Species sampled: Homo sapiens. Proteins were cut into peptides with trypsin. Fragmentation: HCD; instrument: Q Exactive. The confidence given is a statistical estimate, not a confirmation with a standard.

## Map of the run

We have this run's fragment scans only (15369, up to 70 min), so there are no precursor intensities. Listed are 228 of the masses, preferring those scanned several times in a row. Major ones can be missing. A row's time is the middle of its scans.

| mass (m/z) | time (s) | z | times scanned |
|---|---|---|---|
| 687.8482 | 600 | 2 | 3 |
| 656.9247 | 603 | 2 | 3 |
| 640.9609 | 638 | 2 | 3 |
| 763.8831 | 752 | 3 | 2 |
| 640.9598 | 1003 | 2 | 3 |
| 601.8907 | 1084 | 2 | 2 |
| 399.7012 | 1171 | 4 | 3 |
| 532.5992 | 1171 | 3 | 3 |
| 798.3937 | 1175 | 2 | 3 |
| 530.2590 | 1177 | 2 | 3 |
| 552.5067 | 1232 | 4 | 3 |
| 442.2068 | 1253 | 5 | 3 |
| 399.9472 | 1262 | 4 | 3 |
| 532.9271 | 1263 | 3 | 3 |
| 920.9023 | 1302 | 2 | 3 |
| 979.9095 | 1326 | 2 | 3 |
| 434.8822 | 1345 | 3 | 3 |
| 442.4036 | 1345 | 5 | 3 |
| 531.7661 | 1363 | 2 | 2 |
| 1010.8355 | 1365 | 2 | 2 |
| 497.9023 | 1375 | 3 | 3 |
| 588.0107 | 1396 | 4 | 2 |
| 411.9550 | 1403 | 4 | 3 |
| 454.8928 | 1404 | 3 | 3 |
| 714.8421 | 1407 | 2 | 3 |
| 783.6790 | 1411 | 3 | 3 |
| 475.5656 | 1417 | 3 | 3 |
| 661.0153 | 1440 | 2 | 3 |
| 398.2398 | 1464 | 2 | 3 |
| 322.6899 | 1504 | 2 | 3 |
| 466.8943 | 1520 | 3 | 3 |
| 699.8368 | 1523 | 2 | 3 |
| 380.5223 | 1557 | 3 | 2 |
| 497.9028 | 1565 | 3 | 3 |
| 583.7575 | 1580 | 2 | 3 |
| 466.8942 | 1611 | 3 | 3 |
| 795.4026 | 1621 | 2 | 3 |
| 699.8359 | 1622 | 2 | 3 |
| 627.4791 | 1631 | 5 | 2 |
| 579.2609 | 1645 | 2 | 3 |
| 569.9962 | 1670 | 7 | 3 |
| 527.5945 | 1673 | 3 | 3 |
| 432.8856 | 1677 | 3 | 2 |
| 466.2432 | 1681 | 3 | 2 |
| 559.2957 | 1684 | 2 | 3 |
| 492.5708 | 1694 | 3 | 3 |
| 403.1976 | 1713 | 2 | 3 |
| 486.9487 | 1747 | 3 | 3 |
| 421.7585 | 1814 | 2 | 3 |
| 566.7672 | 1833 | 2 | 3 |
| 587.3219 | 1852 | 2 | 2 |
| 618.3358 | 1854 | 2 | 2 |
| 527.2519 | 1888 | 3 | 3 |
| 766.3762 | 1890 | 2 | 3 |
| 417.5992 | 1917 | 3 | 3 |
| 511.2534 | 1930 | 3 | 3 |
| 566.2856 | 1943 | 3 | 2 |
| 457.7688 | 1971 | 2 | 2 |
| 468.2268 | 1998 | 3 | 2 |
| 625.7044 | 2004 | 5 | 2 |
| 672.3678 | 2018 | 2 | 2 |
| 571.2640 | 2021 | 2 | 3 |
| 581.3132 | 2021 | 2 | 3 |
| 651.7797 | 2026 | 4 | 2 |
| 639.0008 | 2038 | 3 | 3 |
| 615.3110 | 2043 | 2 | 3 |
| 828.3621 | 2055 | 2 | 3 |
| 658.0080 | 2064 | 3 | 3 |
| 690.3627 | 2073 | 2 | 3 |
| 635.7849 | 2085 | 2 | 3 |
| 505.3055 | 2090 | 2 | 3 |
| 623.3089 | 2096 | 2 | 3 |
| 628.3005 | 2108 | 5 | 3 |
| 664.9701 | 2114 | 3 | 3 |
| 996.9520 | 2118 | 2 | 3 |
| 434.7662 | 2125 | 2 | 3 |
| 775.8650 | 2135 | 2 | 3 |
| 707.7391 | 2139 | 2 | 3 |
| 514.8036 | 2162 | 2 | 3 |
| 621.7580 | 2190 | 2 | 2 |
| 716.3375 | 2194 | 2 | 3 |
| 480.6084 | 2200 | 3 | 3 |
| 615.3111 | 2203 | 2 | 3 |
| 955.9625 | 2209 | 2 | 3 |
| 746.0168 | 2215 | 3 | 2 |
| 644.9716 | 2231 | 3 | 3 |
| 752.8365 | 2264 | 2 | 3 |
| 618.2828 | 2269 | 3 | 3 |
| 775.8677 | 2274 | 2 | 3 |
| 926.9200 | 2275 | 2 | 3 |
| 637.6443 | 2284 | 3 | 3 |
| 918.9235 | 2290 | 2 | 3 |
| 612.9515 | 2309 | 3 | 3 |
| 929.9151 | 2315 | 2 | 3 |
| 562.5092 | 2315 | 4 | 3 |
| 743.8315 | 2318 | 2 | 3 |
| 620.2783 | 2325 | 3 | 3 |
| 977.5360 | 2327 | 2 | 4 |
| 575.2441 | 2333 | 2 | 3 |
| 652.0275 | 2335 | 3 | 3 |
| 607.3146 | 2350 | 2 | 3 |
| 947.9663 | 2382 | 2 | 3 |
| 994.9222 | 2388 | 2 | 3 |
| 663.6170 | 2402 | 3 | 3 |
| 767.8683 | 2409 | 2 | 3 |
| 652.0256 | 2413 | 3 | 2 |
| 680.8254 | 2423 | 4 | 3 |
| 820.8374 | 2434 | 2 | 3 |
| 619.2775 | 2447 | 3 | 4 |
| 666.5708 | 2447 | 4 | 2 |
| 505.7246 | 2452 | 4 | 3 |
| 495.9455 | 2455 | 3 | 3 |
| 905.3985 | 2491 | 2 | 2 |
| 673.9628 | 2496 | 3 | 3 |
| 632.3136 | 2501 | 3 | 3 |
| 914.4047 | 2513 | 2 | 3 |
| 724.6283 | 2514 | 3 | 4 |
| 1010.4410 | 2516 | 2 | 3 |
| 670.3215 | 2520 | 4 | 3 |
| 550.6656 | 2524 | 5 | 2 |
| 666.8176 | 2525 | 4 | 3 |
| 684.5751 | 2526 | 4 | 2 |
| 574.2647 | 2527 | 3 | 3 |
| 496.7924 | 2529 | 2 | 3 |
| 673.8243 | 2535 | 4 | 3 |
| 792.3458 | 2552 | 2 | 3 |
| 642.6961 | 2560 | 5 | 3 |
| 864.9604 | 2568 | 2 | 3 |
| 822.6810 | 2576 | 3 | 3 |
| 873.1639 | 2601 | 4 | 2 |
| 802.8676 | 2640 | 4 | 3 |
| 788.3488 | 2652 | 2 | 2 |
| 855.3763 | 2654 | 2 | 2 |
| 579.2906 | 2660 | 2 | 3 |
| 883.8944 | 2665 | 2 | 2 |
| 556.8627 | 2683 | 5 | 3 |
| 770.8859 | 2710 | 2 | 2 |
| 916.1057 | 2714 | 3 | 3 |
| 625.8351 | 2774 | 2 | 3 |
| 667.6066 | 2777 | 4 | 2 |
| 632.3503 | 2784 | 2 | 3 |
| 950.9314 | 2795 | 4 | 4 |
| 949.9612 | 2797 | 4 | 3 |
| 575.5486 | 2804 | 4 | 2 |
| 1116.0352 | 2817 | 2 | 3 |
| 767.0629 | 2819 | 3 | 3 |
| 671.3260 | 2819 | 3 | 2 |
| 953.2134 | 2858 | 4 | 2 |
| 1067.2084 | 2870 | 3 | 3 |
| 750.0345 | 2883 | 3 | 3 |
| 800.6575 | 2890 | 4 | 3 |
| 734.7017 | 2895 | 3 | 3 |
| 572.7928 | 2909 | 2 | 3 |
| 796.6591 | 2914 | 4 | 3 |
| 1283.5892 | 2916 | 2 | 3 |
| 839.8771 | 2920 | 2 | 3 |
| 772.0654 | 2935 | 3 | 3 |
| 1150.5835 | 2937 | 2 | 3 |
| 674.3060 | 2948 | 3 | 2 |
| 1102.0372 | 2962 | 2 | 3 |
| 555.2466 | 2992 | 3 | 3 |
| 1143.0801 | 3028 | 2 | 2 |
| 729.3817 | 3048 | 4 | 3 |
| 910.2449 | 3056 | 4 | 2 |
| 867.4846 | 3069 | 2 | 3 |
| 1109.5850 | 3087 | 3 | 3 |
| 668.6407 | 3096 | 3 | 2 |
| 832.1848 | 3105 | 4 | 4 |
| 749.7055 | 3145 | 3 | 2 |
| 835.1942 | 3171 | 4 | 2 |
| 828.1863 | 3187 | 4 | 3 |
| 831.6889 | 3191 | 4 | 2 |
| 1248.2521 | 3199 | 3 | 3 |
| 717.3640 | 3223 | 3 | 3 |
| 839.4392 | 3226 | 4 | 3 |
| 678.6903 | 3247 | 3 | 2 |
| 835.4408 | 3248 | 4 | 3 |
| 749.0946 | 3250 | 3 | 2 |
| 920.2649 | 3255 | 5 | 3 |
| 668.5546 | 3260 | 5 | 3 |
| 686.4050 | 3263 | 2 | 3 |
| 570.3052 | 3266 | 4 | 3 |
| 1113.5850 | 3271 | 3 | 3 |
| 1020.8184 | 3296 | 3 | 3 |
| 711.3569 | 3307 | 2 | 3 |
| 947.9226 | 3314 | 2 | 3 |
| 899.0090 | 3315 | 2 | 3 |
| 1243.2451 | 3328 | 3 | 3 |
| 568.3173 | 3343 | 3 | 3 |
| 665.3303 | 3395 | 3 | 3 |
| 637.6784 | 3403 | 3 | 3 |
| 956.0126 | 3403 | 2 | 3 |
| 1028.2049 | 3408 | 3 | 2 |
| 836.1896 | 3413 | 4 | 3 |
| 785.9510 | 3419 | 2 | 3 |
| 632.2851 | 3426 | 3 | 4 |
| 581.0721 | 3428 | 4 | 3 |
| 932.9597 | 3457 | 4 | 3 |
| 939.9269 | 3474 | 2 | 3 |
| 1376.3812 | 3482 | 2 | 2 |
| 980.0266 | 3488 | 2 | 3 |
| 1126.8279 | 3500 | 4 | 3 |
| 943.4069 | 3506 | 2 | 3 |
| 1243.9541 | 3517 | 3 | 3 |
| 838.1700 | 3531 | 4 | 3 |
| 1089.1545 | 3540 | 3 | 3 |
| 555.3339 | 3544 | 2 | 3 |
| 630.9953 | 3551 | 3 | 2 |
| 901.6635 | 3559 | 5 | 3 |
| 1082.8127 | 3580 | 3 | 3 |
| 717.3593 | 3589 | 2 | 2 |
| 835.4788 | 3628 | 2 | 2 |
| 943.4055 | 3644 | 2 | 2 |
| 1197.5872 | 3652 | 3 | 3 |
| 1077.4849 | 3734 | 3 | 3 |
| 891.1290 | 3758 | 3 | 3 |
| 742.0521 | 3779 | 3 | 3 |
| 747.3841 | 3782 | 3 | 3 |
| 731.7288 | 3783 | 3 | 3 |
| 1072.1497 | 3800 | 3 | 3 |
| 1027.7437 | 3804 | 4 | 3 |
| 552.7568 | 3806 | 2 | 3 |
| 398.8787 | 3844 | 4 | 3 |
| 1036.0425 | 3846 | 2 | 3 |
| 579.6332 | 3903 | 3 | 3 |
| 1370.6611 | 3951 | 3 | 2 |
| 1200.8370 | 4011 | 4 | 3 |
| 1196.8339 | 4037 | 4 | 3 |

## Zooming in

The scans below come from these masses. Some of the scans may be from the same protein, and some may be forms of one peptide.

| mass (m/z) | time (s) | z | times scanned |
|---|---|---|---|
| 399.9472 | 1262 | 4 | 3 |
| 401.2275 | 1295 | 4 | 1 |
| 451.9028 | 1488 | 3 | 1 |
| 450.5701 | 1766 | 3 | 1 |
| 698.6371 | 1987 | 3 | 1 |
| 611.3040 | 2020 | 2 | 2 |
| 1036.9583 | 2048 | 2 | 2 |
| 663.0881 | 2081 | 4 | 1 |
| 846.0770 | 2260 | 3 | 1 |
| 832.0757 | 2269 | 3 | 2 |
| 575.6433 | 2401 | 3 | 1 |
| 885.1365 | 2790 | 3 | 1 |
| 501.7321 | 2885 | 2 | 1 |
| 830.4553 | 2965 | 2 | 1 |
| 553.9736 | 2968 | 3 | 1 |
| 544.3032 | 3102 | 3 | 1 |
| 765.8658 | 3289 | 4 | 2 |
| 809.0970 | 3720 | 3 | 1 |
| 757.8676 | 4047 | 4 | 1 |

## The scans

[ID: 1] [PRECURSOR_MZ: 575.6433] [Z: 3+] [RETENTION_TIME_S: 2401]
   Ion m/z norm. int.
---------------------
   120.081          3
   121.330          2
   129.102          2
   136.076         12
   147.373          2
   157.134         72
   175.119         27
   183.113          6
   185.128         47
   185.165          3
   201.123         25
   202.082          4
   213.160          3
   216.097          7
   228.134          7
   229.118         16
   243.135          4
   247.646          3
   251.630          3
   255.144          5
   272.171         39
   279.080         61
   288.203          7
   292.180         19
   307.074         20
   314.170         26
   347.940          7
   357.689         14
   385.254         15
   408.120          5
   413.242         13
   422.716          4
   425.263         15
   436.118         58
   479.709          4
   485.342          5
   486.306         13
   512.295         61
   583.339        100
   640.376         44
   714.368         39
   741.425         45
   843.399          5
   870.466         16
Sequence: ALEVLNSQETGPTLPR (very high)
Protein: Protein enabled homolog (ENAH, Q8N8S7)
Marked peaks:
  157.134 a(2)
  185.128 b(2)
  741.425 y(7)
  640.376 b(6)
  272.171 y(2)
  175.119 y(1)
  314.170 b(3)
  201.123 int. EV-CO
  292.180 y(5)^2
  870.466 y(8)
  229.118 int. EV
  385.254 y(3)
  486.306 y(4)
  413.242 b(4)
  216.097 int. SQ
  228.134 int. LN
  255.144 y(2)-NH3
  243.135 int. LE
  202.082 int. NS
  185.165 int. VL-CO
  213.160 int. VL

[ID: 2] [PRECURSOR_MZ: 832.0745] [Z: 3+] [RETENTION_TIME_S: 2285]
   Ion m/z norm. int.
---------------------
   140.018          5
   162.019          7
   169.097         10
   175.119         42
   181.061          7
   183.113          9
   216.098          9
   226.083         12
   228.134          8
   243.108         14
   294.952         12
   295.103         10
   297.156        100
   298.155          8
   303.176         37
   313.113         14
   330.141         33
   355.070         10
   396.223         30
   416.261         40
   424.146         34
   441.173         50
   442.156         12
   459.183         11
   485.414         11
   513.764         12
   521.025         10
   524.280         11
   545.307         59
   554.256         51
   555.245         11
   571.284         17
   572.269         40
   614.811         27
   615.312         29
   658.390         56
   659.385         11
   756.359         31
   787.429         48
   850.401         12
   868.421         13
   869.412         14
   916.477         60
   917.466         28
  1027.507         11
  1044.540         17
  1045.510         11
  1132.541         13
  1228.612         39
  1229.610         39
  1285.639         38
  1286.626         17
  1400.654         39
Sequence: QNSQ(deam)LPAQVQNGPSQEELEIQR (low); or QNSQLPAQVQN(deam)GPSQEELEIQR (very low); or Q(deam)NSQLPAQVQNGPSQEELEIQR (very low); or QN(deam)SQLPAQVQNGPSQEELEIQR (very low)
The fragments leave the site open.
Protein: Protein enabled homolog (ENAH, Q8N8S7)
Marked peaks, taking the likeliest candidate:
  297.156 int. PAQ
  916.477 y(7)
  545.307 y(4)
  658.390 y(5)
  554.256 b(5)-H2O
  441.173 b(4)-H2O
  787.429 y(6)
  175.119 y(1)
  416.261 y(3)
  572.269 b(5)
  1229.610 y(10) 13C
  1228.612 y(10)
  1285.639 y(11)
  303.176 y(2)
  330.141 b(3)
  396.223 int. PAQV
  615.312 y(10)^2 13C
  614.811 y(10)^2
  1044.540 y(8)
  243.108 b(2)
  869.412 y(15)-NH3^2
  313.113 b(3)-NH3
  868.421 b(8)
  850.401 b(8)-H2O
  513.764 y(8)-H2O^2
  226.083 b(2)-NH3
  442.156 b(4)-NH3
  524.280 int. PAQVQ
  555.245 b(5)-NH3
  459.183 b(4)
  1027.507 y(8)-NH3
  169.097 int. PA
  216.098 int. SQ
  228.134 int. QV

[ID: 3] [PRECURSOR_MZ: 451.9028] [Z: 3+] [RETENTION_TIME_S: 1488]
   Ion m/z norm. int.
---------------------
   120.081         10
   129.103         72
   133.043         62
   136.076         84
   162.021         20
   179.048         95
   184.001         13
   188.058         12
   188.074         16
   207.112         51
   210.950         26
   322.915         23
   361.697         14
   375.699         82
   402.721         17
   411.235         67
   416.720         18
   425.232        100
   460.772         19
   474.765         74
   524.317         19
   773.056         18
Sequence: KIQDHQVVINC(cam) (high)
Protein: Protein enabled homolog (ENAH, Q8N8S7)
Marked peaks:
  425.232 b(7)^2
  179.048 y(1)
  375.699 b(6)^2
  474.765 b(8)^2
  133.043 Imm-C(cam)
  416.720 b(7)-NH3^2

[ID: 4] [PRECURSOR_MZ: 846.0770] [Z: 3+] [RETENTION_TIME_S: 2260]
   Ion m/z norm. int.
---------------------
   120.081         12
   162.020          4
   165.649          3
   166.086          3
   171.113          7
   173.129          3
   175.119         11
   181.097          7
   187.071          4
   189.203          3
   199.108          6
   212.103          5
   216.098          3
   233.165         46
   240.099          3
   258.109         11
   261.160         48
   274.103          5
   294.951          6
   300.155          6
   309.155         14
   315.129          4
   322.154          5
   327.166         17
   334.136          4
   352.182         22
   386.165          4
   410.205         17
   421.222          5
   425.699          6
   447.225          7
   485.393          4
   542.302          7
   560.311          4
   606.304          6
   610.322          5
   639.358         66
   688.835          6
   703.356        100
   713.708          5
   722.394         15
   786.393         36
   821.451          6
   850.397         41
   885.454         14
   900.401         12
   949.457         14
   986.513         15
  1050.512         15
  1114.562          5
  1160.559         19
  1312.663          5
Sequence: FIIGESQAGEQPTQTVM(ox)PGQVM(ox)R (very high)
Protein: Gephyrin (GPHN, Q9NQX3)
Marked peaks:
  703.356 y(6)
  639.358 y(6)-CH4SO
  261.160 b(2)
  233.165 a(2)
  850.397 y(7)
  786.393 y(7)-CH4SO
  352.182 y(6)^2
  1160.559 b(11)
  327.166 int. QPT
  986.513 y(9)-CH4SO
  1050.512 y(9)
  309.155 int. QPT-H2O
  949.457 y(8)
  885.454 b(9)-H2O
  120.081 Imm-F
  258.109 int. EQ
  175.119 y(1)
  181.097 int. PT-H2O
  542.302 b(5)-H2O
  171.113 int. IG
  688.835 y(12)^2
  606.304 y(5)
  300.155 int. IGE
  199.108 int. PT
  425.699 y(7)^2
  421.222 y(3)
  1114.562 y(10)-CH4SO
  1312.663 y(12)-CH4SO
  274.103 int. GES
  322.154 y(2)
  315.129 int. GEQ
  187.071 int. GE
  386.165 int. QAGE
  560.311 b(5)
  240.099 int. EQ-H2O
  216.098 int. SQ

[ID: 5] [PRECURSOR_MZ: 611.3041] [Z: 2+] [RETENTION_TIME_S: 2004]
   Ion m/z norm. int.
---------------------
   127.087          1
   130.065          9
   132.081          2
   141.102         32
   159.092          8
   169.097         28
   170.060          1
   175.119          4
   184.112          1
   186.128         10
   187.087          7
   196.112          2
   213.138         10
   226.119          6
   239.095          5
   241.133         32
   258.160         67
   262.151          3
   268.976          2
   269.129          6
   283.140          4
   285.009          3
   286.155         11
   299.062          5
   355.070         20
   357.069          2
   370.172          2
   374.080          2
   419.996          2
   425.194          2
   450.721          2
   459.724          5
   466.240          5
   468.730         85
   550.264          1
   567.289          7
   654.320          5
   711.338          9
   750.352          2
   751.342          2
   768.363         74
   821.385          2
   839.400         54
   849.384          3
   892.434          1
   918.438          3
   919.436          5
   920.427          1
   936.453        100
Sequence: WVPAGGSTGFSR (very high)
Protein: Protein enabled homolog (ENAH, Q8N8S7)
Marked peaks:
  936.453 y(10)
  468.730 y(10)^2
  768.363 y(8)
  258.160 a(2)
  839.400 y(9)
  141.102 int. PA-CO
  169.097 int. PA
  286.155 b(2)
  711.338 y(7)
  159.092 Imm-W
  567.289 y(5)
  226.119 int. PAG
  466.240 y(4)
  654.320 y(6)
  459.724 y(10)-H2O^2
  283.140 int. PAGG
  175.119 y(1)
  918.438 y(10)-H2O
  262.151 y(2)
  370.172 int. PAGGS
  751.342 y(8)-NH3
  821.385 y(9)-H2O
  750.352 y(8)-H2O
  550.264 y(5)-NH3

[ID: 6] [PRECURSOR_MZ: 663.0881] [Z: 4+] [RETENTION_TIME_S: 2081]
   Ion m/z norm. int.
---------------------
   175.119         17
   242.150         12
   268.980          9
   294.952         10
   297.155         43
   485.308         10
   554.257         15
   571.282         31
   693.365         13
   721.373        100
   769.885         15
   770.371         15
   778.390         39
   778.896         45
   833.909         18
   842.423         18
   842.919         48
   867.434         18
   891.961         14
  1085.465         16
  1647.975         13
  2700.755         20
Sequence: QNSQLPAQVQNGPSQEELEIQRR (high)
Protein: Protein enabled homolog (ENAH, Q8N8S7)
Marked peaks:
  721.373 y(12)^2
  778.896 y(13)^2 13C
  297.155 int. PAQ
  778.390 y(13)^2
  571.282 b(5)
  867.434 b(8)
  833.909 y(14)-NH3^2
  842.423 y(14)^2
  175.119 y(1)
  554.257 b(5)-NH3
  769.885 y(13)-NH3^2
  891.961 y(15)^2
  242.150 int. QL

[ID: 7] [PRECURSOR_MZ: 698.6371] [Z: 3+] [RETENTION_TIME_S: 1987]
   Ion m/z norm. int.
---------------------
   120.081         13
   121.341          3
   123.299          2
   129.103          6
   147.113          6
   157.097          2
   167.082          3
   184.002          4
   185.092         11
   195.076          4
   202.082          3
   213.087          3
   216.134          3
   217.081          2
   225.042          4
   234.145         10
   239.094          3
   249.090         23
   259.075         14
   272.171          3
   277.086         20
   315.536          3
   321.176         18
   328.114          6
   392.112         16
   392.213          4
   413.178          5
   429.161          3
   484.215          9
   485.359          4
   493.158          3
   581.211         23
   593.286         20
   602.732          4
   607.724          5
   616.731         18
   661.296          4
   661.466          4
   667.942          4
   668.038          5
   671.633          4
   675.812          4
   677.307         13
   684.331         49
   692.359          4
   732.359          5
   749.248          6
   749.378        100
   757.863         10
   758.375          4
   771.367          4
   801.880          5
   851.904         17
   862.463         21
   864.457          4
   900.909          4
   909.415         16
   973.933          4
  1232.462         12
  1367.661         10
Sequence: unknown

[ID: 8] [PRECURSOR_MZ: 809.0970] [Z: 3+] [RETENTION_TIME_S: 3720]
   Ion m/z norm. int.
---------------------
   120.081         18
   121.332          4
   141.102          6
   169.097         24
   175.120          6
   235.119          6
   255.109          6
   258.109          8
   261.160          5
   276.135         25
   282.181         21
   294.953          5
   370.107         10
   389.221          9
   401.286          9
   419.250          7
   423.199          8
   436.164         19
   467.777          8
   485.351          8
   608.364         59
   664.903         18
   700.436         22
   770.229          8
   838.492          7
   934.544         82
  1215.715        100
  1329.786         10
Sequence: GSQEC(cam)FQFILPALPHAIDLLR (high)
Protein: Gephyrin (GPHN, Q9NQX3)
Marked peaks:
  1215.715 y(11)
  934.544 y(8)
  608.364 y(11)^2
  276.135 int. FQ
  169.097 int. PA
  700.436 y(6)
  282.181 int. LPA
  436.164 int. C(cam)FQ
  120.081 Imm-F
  664.903 y(12)^2
  401.286 y(3)
  258.109 int. QE
  467.777 y(8)^2
  423.199 int. FQF
  419.250 y(7)^2
  175.120 y(1)
  141.102 int. PA-CO
  255.109 b(3)-H2O
  235.119 int. PH
  261.160 int. FI

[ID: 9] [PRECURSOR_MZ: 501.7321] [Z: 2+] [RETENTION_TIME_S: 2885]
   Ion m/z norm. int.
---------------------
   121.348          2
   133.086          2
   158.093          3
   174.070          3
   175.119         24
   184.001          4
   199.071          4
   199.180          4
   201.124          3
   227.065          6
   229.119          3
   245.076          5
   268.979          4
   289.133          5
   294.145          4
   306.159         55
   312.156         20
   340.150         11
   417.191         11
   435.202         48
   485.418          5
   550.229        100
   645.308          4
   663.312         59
Sequence: (pyro)-QDILDEMR (very high)
Protein: Protein enabled homolog (ENAH, Q8N8S7)
Marked peaks:
  550.229 y(4)
  663.312 y(5)
  306.159 y(2)
  435.202 y(3)
  175.119 y(1)
  312.156 a(3)
  340.150 b(3)
  417.191 y(3)-H2O
  227.065 b(2)
  245.076 int. DE
  289.133 y(2)-NH3
  199.071 a(2)
  645.308 y(5)-H2O
  158.093 y(1)-NH3
  201.124 int. DI-CO
  229.119 int. DI

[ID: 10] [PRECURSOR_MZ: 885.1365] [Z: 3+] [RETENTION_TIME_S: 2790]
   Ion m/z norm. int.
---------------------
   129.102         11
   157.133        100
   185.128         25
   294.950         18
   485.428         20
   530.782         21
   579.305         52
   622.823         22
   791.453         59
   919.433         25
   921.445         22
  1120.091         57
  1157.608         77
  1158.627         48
Sequence: AIGSSPLGSGEGLLGLSPGPN(deam)GHSHLLK (low)
Protein: Ribonucleoprotein PTB-binding 1 (RAVER1, Q8IY67), if the peptide is right
Marked peaks:
  157.133 a(2)
  1157.608 y(11)
  791.453 y(7)
  579.305 y(11)^2
  185.128 b(2)
  622.823 y(12)^2
  530.782 y(10)^2
  129.102 y(1)-H2O

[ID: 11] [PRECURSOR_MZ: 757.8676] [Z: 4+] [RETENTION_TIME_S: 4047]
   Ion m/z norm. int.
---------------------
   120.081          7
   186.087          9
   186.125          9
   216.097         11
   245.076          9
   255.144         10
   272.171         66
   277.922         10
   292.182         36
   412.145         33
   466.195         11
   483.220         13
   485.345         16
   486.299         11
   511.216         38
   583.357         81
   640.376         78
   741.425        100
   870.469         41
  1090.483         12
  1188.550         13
Against scan 1, this peptide measures about 1303.53 Da heavier. Recurring here: that scan's y(2), y(4), y(5)^2, y(7) and y(8).
Sequence: EDANVFASAMMHALEVLNSQETGPTLPR (high)
Protein: Protein enabled homolog (ENAH, Q8N8S7)
Marked peaks:
  741.425 y(7)
  583.357 y(5)
  640.376 y(6)
  272.171 y(2)
  870.469 y(8)
  511.216 b(5)-H2O
  292.182 y(5)^2
  412.145 b(4)-H2O
  486.299 y(4)
  216.097 int. SQ
  255.144 y(2)-NH3
  245.076 b(2)
  186.087 int. AN
  120.081 Imm-F

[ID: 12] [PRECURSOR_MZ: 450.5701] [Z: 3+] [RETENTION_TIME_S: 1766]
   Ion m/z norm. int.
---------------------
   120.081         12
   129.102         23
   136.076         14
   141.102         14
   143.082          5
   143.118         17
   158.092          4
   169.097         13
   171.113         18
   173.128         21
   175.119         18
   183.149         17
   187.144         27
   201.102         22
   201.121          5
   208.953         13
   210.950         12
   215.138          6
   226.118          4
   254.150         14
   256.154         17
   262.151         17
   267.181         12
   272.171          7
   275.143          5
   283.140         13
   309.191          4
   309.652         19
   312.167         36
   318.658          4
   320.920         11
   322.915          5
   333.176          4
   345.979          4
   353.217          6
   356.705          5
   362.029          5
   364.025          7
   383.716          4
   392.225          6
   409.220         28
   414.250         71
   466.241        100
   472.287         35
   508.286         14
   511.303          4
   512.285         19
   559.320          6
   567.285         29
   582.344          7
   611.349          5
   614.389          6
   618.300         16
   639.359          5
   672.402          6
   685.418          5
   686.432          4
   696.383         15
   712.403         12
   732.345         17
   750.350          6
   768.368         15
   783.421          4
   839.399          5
Compared with scan 5, the neutral mass is about 128.09 Da heavier. Shared peaks include scan 5's y(1), y(2), y(4), y(5), y(8) and y(9). Moved by the same mass: scan 5's b(2) to 414.250 (b(3) here).
Sequence: KWVPAGGSTGFSR (very high)
Protein: Protein enabled homolog (ENAH, Q8N8S7)
Marked peaks:
  466.241 y(4)
  414.250 b(3)
  567.285 y(5)
  409.220 y(3)
  175.119 y(1)
  262.151 y(2)
  256.154 b(4)^2
  768.368 y(8)
  696.383 b(7)
  141.102 int. PA-CO
  169.097 int. PA
  283.140 int. PAGG
  120.081 Imm-F
  582.344 b(5)
  750.350 y(8)-H2O
  639.359 b(6)
  839.399 y(9)
  275.143 y(5)-H2O^2
  226.118 int. PAG
  318.658 y(6)-H2O^2
  783.421 b(8)
  511.303 b(4)
  158.092 b(2)^2

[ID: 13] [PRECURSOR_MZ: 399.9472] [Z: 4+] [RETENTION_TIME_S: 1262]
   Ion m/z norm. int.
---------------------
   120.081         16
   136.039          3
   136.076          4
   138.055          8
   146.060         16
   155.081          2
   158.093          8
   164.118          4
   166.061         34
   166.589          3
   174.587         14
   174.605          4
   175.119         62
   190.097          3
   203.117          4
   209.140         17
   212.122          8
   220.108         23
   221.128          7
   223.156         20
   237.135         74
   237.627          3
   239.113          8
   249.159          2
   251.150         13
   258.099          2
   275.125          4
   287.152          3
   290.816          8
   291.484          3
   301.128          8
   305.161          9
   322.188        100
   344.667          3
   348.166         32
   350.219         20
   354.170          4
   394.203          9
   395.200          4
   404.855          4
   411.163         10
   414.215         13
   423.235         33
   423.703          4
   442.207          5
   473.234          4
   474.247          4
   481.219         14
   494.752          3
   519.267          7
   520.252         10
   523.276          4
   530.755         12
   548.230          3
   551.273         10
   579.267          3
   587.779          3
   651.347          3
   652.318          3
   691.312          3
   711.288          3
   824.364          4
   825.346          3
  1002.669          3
Sequence: VHIYHHTGN(deam)NTFR (high); or VHIYHHTGNN(deam)TFR (very low)
The fragments leave the site open.
Protein: Protein enabled homolog (ENAH, Q8N8S7)
Marked peaks, taking the likeliest candidate:
  322.188 y(2)
  237.135 b(2)
  175.119 y(1)
  423.235 y(3)
  350.219 b(3)
  223.156 int. HI-CO
  209.140 a(2)
  120.081 Imm-F
  251.150 int. HI
  414.215 int. HIY
  530.755 b(9)^2
  520.252 y(4)-NH3
  411.163 int. HTGN(deam)
  551.273 int. HIYH
  305.161 y(2)-NH3
  394.203 b(6)^2
  301.128 int. YH
  158.093 y(1)-NH3
  239.113 int. HT
  212.122 y(3)^2
  519.267 y(4)-H2O
  136.076 Imm-Y
  203.117 y(3)-H2O^2
  354.170 b(9)^3
  275.125 int. HH
  473.234 b(8)^2
  691.312 y(6)-H2O
  587.779 b(10)^2

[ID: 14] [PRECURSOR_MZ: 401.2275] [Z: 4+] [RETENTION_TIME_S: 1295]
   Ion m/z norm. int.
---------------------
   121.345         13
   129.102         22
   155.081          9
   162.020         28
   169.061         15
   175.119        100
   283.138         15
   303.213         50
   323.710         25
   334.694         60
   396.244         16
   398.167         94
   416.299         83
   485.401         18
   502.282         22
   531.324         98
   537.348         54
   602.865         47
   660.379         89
Sequence: PGQDIRPIGHDIKR (very high)
Protein: Gephyrin (GPHN, Q9NQX3)
Marked peaks:
  175.119 y(1)
  531.324 y(4)
  398.167 b(4)
  660.379 y(11)^2
  416.299 y(3)
  334.694 y(5)^2
  303.213 y(2)
  602.865 y(10)^2
  502.282 y(13)^3
  283.138 b(3)
  155.081 b(2)

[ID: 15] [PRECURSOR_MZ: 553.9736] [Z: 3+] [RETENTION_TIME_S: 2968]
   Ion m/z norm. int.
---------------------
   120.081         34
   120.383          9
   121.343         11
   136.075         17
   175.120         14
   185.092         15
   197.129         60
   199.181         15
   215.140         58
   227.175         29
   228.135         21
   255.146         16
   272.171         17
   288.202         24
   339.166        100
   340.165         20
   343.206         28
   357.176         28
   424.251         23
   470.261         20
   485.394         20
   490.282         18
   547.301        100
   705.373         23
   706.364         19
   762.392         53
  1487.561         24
Sequence: ELNLILTTGGTGFAPR (very high)
Protein: Gephyrin (GPHN, Q9NQX3)
Marked peaks:
  547.301 y(5)
  339.166 b(3)-H2O
  215.140 a(2)
  762.392 y(8)
  120.081 Imm-F
  227.175 int. LI
  357.176 b(3)
  343.206 y(3)
  705.373 y(7)
  228.135 int. LN
  470.261 b(4)
  490.282 y(4)
  272.171 y(2)
  255.146 y(2)-NH3
  199.181 int. LI-CO
  175.120 y(1)

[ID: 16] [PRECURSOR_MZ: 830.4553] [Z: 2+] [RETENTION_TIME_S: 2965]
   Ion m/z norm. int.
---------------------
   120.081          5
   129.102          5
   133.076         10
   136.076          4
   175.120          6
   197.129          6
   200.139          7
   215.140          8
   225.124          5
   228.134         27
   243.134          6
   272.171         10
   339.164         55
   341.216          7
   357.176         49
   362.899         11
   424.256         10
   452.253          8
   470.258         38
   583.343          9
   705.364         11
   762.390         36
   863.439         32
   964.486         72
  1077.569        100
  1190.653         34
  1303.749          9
The same neutral mass as scan 15, at another charge and at about the same time. Shared peaks include that scan's b(3), b(4), y(1), y(2), y(7) and y(8).
Sequence: ELNLILTTGGTGFAPR (very high)
Protein: Gephyrin (GPHN, Q9NQX3)
Marked peaks:
  1077.569 y(11)
  964.486 y(10)
  339.164 b(3)-H2O
  357.176 b(3)
  470.258 b(4)
  762.390 y(8)
  1190.653 y(12)
  863.439 y(9)
  228.134 int. LN
  705.364 y(7)
  272.171 y(2)
  583.343 b(5)
  1303.749 y(13)
  452.253 b(4)-H2O
  215.140 a(2)
  200.139 int. LN-CO
  341.216 int. LNL
  243.134 b(2)
  175.120 y(1)
  225.124 b(2)-H2O
  120.081 Imm-F

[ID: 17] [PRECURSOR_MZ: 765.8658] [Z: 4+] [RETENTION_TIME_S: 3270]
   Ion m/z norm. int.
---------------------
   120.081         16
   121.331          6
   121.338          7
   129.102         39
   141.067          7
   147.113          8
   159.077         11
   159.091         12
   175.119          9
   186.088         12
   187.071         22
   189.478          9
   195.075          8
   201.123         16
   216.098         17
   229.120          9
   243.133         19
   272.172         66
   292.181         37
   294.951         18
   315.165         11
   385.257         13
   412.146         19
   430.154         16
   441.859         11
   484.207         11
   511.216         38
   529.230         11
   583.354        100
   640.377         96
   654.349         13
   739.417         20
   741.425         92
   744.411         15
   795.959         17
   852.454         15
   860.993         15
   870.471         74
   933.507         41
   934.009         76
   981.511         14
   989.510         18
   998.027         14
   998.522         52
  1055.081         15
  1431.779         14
Relative to scan 11, this peptide measures about 31.99 Da heavier. The peaks in common include scan 11's y(2), y(5), y(5)^2, y(6), y(7) and y(8).
Sequence: EDANVFASAM(ox)M(ox)HALEVLNSQETGPTLPR (high)
Protein: Protein enabled homolog (ENAH, Q8N8S7)
Marked peaks:
  583.354 y(5)
  640.377 y(6)
  741.425 y(7)
  870.471 y(8)
  272.172 y(2)
  998.522 y(9)
  511.216 b(5)-H2O
  292.181 y(5)^2
  187.071 int. DA
  243.133 int. LE
  412.146 b(4)-H2O
  216.098 int. SQ
  430.154 b(4)
  120.081 Imm-F
  201.123 int. EV-CO
  852.454 y(8)-H2O
  981.511 y(9)-NH3
  385.257 y(3)
  186.088 int. AN
  315.165 int. LNS
  159.077 int. AS
  529.230 b(5)
  229.120 int. EV
  175.119 y(1)
  141.067 int. AS-H2O

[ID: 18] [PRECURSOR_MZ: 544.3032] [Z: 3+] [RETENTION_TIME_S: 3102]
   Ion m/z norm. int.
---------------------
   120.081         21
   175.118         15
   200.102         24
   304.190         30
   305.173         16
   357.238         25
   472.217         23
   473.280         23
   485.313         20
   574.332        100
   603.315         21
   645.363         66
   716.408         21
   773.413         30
Sequence: SM(ox)LAALIAAQATALNR (high)
Protein: Ribonucleoprotein PTB-binding 1 (RAVER1, Q8IY67)
Marked peaks:
  574.332 y(5)
  645.363 y(6)
  773.413 y(7)
  200.102 int. AQ
  473.280 y(4)
  472.217 b(5)-H2O
  603.315 b(6)
  175.118 y(1)

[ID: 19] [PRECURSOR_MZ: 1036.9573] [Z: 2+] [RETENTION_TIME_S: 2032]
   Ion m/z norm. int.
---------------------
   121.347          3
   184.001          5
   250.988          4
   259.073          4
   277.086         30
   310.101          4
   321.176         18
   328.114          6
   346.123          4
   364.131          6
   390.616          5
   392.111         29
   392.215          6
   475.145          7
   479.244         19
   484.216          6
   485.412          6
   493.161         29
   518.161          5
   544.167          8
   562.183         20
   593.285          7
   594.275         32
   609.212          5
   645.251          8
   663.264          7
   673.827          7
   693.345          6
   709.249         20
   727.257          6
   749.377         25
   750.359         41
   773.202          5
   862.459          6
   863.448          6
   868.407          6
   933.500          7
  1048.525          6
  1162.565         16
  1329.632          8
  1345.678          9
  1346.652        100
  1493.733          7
Sequence: M(ox)EDTSFPSGGN(deam)AIGVNSASSK (low); or M(ox)EDTSFPSGGNAIGVN(deam)SASSK (low)
The fragments leave the site open.
Protein: Protein enabled homolog (ENAH, Q8N8S7)
Marked peaks, taking the likeliest candidate:
  1346.652 y(15)
  277.086 b(2)
  493.161 b(4)
  392.111 b(3)
  749.377 y(8)
  709.249 b(6)-H2O
  562.183 b(5)-H2O
  479.244 y(5)
  321.176 y(3)
  1162.565 y(13)
  1329.632 y(15)-NH3
  663.264 b(6)-CH4SO
  593.285 y(6)
  933.500 y(10)
  673.827 y(15)^2
  475.145 b(4)-H2O
  392.215 y(4)
  328.114 b(3)-CH4SO
  1048.525 y(11)
  862.459 y(9)
  727.257 b(6)
  346.123 int. EDT
  259.073 b(2)-H2O

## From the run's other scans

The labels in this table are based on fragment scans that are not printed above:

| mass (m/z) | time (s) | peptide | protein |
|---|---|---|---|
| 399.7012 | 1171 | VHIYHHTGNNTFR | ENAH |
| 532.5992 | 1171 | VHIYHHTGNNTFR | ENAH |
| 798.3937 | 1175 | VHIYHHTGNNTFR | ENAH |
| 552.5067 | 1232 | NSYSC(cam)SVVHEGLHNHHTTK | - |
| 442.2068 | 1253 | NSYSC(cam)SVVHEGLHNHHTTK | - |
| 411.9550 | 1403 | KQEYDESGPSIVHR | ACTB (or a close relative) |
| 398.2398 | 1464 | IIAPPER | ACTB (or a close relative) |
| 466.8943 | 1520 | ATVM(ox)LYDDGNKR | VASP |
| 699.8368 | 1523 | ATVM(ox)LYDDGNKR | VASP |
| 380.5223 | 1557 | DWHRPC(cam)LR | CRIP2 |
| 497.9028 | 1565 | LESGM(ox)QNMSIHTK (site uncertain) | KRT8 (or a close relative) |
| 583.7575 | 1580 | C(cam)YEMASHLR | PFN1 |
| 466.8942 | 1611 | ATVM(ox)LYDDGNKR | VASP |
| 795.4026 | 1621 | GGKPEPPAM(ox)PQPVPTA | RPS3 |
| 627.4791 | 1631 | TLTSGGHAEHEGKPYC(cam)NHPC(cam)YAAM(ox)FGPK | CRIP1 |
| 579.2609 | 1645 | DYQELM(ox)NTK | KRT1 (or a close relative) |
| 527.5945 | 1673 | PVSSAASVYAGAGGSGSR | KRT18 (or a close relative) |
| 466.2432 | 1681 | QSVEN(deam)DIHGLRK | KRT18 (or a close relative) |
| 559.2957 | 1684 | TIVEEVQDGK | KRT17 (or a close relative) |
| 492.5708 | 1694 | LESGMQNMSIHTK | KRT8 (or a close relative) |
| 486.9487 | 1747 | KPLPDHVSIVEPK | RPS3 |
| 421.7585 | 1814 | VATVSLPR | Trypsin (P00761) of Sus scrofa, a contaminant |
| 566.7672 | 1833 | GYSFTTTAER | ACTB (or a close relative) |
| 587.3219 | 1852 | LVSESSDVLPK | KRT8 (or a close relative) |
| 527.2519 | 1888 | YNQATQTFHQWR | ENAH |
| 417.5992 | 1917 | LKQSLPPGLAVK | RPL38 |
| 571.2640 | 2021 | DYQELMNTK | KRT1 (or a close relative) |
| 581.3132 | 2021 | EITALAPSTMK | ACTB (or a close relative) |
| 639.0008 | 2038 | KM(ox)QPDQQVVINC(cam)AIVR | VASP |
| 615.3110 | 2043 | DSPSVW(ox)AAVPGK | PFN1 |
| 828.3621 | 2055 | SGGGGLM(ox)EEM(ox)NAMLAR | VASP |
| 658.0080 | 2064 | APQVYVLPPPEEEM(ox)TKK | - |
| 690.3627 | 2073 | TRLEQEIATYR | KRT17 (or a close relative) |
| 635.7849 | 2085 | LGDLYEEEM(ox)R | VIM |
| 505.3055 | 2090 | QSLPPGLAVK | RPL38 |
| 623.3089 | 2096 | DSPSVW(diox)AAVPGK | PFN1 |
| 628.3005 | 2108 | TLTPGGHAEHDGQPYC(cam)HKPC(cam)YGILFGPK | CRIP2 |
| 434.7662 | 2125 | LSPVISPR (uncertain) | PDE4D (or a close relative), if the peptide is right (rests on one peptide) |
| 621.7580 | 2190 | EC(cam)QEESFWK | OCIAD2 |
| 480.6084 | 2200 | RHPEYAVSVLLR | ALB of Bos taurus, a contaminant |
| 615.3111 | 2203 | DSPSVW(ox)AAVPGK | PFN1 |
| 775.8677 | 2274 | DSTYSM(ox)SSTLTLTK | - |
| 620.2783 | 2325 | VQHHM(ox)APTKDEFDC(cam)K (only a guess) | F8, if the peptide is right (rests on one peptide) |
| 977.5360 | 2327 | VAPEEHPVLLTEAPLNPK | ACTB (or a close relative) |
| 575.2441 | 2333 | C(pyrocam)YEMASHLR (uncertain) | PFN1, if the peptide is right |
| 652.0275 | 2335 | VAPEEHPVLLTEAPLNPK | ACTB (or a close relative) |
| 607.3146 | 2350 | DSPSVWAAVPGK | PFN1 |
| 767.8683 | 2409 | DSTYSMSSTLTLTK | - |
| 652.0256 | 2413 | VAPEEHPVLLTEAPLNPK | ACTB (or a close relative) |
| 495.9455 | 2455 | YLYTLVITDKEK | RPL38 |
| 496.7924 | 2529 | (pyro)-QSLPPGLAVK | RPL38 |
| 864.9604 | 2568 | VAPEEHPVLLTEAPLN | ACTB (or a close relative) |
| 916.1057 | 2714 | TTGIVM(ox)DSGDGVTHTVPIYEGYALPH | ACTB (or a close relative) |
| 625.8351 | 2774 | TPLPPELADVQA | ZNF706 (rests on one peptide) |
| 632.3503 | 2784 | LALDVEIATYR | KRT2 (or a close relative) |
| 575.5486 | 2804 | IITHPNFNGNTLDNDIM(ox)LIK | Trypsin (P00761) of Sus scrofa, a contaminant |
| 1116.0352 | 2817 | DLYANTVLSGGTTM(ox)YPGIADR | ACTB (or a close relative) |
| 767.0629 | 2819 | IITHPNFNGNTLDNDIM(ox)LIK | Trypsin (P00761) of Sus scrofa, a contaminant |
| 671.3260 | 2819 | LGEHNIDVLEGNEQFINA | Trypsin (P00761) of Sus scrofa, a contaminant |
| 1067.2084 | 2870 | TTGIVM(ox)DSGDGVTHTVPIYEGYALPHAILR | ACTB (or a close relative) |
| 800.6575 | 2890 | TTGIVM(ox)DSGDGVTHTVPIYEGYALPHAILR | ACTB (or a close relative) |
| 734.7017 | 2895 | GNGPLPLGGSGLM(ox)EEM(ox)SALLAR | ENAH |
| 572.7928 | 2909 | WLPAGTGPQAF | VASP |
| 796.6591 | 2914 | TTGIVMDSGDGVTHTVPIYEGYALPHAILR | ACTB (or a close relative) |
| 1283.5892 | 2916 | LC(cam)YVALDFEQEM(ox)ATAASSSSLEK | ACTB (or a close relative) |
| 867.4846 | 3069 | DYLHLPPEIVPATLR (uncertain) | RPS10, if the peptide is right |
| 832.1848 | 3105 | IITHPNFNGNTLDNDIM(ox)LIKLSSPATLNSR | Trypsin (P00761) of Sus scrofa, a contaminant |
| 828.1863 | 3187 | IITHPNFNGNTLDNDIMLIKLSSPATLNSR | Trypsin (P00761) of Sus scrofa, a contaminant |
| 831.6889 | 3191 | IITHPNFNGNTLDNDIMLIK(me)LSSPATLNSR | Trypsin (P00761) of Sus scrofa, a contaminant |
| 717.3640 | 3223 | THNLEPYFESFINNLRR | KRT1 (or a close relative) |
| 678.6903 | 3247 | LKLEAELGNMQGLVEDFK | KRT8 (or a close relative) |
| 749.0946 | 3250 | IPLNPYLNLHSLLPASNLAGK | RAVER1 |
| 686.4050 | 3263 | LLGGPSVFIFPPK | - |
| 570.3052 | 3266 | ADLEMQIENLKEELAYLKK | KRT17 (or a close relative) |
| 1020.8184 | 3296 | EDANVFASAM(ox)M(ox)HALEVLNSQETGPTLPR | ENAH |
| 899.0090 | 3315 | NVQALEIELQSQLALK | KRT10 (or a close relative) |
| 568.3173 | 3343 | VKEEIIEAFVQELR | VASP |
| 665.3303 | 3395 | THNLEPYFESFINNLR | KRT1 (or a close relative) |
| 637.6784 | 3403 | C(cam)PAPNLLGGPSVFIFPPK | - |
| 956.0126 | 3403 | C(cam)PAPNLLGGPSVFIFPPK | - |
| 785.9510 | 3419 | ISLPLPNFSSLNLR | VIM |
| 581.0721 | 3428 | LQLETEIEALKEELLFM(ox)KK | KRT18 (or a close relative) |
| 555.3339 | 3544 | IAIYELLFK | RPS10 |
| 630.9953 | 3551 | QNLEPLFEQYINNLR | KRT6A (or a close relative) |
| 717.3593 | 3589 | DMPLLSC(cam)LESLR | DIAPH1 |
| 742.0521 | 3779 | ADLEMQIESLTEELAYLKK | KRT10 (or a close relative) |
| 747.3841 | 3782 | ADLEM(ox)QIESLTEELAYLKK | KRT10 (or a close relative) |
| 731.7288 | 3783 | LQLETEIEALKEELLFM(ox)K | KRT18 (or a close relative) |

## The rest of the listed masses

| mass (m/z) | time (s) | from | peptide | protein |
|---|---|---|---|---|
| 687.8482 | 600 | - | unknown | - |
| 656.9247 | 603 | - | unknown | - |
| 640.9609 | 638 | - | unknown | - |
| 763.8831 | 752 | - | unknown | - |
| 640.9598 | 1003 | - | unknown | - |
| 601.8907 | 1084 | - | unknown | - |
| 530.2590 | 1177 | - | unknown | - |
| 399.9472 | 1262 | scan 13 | VHIYHHTGN(deam)NTFR (site uncertain) | ENAH |
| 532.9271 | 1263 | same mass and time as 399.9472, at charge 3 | VHIYHHTGN(deam)NTFR (site uncertain) | ENAH |
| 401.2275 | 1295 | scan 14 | PGQDIRPIGHDIKR | GPHN |
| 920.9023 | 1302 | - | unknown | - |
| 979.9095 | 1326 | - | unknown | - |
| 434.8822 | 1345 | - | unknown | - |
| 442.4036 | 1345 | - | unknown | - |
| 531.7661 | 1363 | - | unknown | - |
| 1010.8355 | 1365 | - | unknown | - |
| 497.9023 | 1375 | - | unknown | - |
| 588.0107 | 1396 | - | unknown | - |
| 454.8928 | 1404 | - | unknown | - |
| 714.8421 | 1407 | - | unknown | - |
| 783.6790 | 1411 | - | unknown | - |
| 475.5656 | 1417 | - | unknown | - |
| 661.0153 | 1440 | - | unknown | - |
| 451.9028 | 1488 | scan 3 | KIQDHQVVINC(cam) | ENAH |
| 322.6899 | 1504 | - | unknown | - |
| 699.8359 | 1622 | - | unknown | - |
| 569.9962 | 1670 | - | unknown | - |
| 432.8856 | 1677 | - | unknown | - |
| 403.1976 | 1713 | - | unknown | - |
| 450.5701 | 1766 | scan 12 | KWVPAGGSTGFSR | ENAH |
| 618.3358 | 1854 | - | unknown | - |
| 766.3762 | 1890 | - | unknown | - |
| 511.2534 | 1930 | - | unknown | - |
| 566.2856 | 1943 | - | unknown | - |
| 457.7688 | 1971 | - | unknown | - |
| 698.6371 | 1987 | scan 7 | unknown | - |
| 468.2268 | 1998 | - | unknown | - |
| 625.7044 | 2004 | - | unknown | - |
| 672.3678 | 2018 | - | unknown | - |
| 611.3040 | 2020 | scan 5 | WVPAGGSTGFSR | ENAH |
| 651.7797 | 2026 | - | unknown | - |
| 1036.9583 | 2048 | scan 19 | M(ox)EDTSFPSGGN(deam)AIGVNSASSK (site uncertain) | ENAH |
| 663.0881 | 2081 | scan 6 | QNSQLPAQVQNGPSQEELEIQRR | ENAH |
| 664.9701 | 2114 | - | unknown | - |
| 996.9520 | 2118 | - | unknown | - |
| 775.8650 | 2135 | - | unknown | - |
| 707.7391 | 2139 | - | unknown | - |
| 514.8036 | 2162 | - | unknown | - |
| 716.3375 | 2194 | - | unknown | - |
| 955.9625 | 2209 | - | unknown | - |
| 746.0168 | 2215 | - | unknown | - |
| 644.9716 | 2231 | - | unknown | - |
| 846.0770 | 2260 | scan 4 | FIIGESQAGEQPTQTVM(ox)PGQVM(ox)R | GPHN |
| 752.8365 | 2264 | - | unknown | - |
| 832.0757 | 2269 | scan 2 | QNSQ(deam)LPAQVQNGPSQEELEIQR (site uncertain) | ENAH |
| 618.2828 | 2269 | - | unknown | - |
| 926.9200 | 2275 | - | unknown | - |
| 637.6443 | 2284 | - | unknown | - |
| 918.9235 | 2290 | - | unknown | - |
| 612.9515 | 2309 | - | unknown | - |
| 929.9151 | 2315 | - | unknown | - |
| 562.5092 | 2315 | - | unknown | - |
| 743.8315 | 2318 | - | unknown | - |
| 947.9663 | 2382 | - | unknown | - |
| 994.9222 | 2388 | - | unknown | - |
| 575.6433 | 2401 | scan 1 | ALEVLNSQETGPTLPR | ENAH |
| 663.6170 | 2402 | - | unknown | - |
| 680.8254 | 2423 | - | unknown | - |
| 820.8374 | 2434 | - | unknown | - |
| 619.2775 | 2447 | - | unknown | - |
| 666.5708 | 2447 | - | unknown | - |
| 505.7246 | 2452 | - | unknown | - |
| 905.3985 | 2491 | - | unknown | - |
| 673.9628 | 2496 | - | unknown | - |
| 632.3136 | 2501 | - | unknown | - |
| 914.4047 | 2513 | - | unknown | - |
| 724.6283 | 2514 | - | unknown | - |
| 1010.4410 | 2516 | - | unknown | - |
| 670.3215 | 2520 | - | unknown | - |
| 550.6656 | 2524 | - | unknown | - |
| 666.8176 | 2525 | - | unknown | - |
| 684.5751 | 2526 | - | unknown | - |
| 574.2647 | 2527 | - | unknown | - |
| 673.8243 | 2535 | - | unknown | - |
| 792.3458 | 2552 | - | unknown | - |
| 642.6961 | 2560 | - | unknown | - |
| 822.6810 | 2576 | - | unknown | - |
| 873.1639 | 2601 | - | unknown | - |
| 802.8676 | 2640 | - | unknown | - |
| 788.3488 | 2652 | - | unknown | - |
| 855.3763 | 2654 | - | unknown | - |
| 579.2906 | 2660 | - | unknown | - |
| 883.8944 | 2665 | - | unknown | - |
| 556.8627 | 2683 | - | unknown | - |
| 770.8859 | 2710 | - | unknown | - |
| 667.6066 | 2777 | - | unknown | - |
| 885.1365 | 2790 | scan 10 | AIGSSPLGSGEGLLGLSPGPN(deam)GHSHLLK (uncertain) | RAVER1, if the peptide is right |
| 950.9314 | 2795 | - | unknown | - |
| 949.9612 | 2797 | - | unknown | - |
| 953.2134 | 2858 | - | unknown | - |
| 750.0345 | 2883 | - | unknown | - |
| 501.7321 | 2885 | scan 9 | (pyro)-QDILDEMR | ENAH |
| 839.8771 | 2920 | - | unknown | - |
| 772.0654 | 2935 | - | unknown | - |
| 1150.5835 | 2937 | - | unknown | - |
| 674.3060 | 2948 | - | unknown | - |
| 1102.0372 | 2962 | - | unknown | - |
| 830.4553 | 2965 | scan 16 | ELNLILTTGGTGFAPR | GPHN |
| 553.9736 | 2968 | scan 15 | ELNLILTTGGTGFAPR | GPHN |
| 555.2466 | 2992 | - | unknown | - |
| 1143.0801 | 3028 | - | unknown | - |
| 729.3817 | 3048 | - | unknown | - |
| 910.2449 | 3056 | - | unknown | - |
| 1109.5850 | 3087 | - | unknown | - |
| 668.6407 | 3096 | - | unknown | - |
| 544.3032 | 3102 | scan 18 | SM(ox)LAALIAAQATALNR | RAVER1 |
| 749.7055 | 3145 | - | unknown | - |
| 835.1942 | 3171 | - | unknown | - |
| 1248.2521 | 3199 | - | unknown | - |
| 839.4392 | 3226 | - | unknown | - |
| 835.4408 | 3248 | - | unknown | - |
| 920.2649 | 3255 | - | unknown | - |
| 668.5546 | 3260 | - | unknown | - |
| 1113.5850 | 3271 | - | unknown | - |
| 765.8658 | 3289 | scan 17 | EDANVFASAM(ox)M(ox)HALEVLNSQETGPTLPR | ENAH |
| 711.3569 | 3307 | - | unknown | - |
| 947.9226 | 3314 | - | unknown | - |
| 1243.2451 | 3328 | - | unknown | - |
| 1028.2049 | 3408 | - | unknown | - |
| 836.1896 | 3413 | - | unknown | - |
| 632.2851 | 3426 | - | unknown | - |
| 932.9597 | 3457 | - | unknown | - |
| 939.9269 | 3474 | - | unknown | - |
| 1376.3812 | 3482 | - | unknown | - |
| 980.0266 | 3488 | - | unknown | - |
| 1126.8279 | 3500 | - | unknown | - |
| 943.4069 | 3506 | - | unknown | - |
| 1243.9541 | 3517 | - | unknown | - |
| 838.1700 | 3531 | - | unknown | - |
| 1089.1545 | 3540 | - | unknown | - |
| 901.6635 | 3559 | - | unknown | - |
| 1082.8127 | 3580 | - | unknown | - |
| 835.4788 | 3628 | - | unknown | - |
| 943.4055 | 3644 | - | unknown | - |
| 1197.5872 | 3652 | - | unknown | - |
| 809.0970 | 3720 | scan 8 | GSQEC(cam)FQFILPALPHAIDLLR | GPHN |
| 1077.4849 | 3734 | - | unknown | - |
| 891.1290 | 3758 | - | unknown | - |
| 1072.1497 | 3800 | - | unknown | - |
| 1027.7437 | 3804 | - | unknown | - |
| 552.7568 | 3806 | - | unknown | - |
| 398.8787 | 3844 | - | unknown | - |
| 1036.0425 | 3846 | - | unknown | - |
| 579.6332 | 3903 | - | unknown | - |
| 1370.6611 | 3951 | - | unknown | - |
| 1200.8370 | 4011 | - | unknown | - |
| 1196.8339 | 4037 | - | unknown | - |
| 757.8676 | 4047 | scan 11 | EDANVFASAMMHALEVLNSQETGPTLPR | ENAH |

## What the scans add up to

- Scans 1, 2, 3, 5, 6, 9, 11, 12, 13, 17 and 19: 10 peptides of Protein enabled homolog (ENAH, Q8N8S7). These scans cover residues 22-47, 52-62, 95-145, 407-427 and 560-567 of its 591 residues.
- Scans 4, 8, 14, 15 and 16: 4 peptides of Gephyrin (GPHN, Q9NQX3). These scans cover residues 78-93, 150-170, 388-410 and 453-466 of its 736 residues.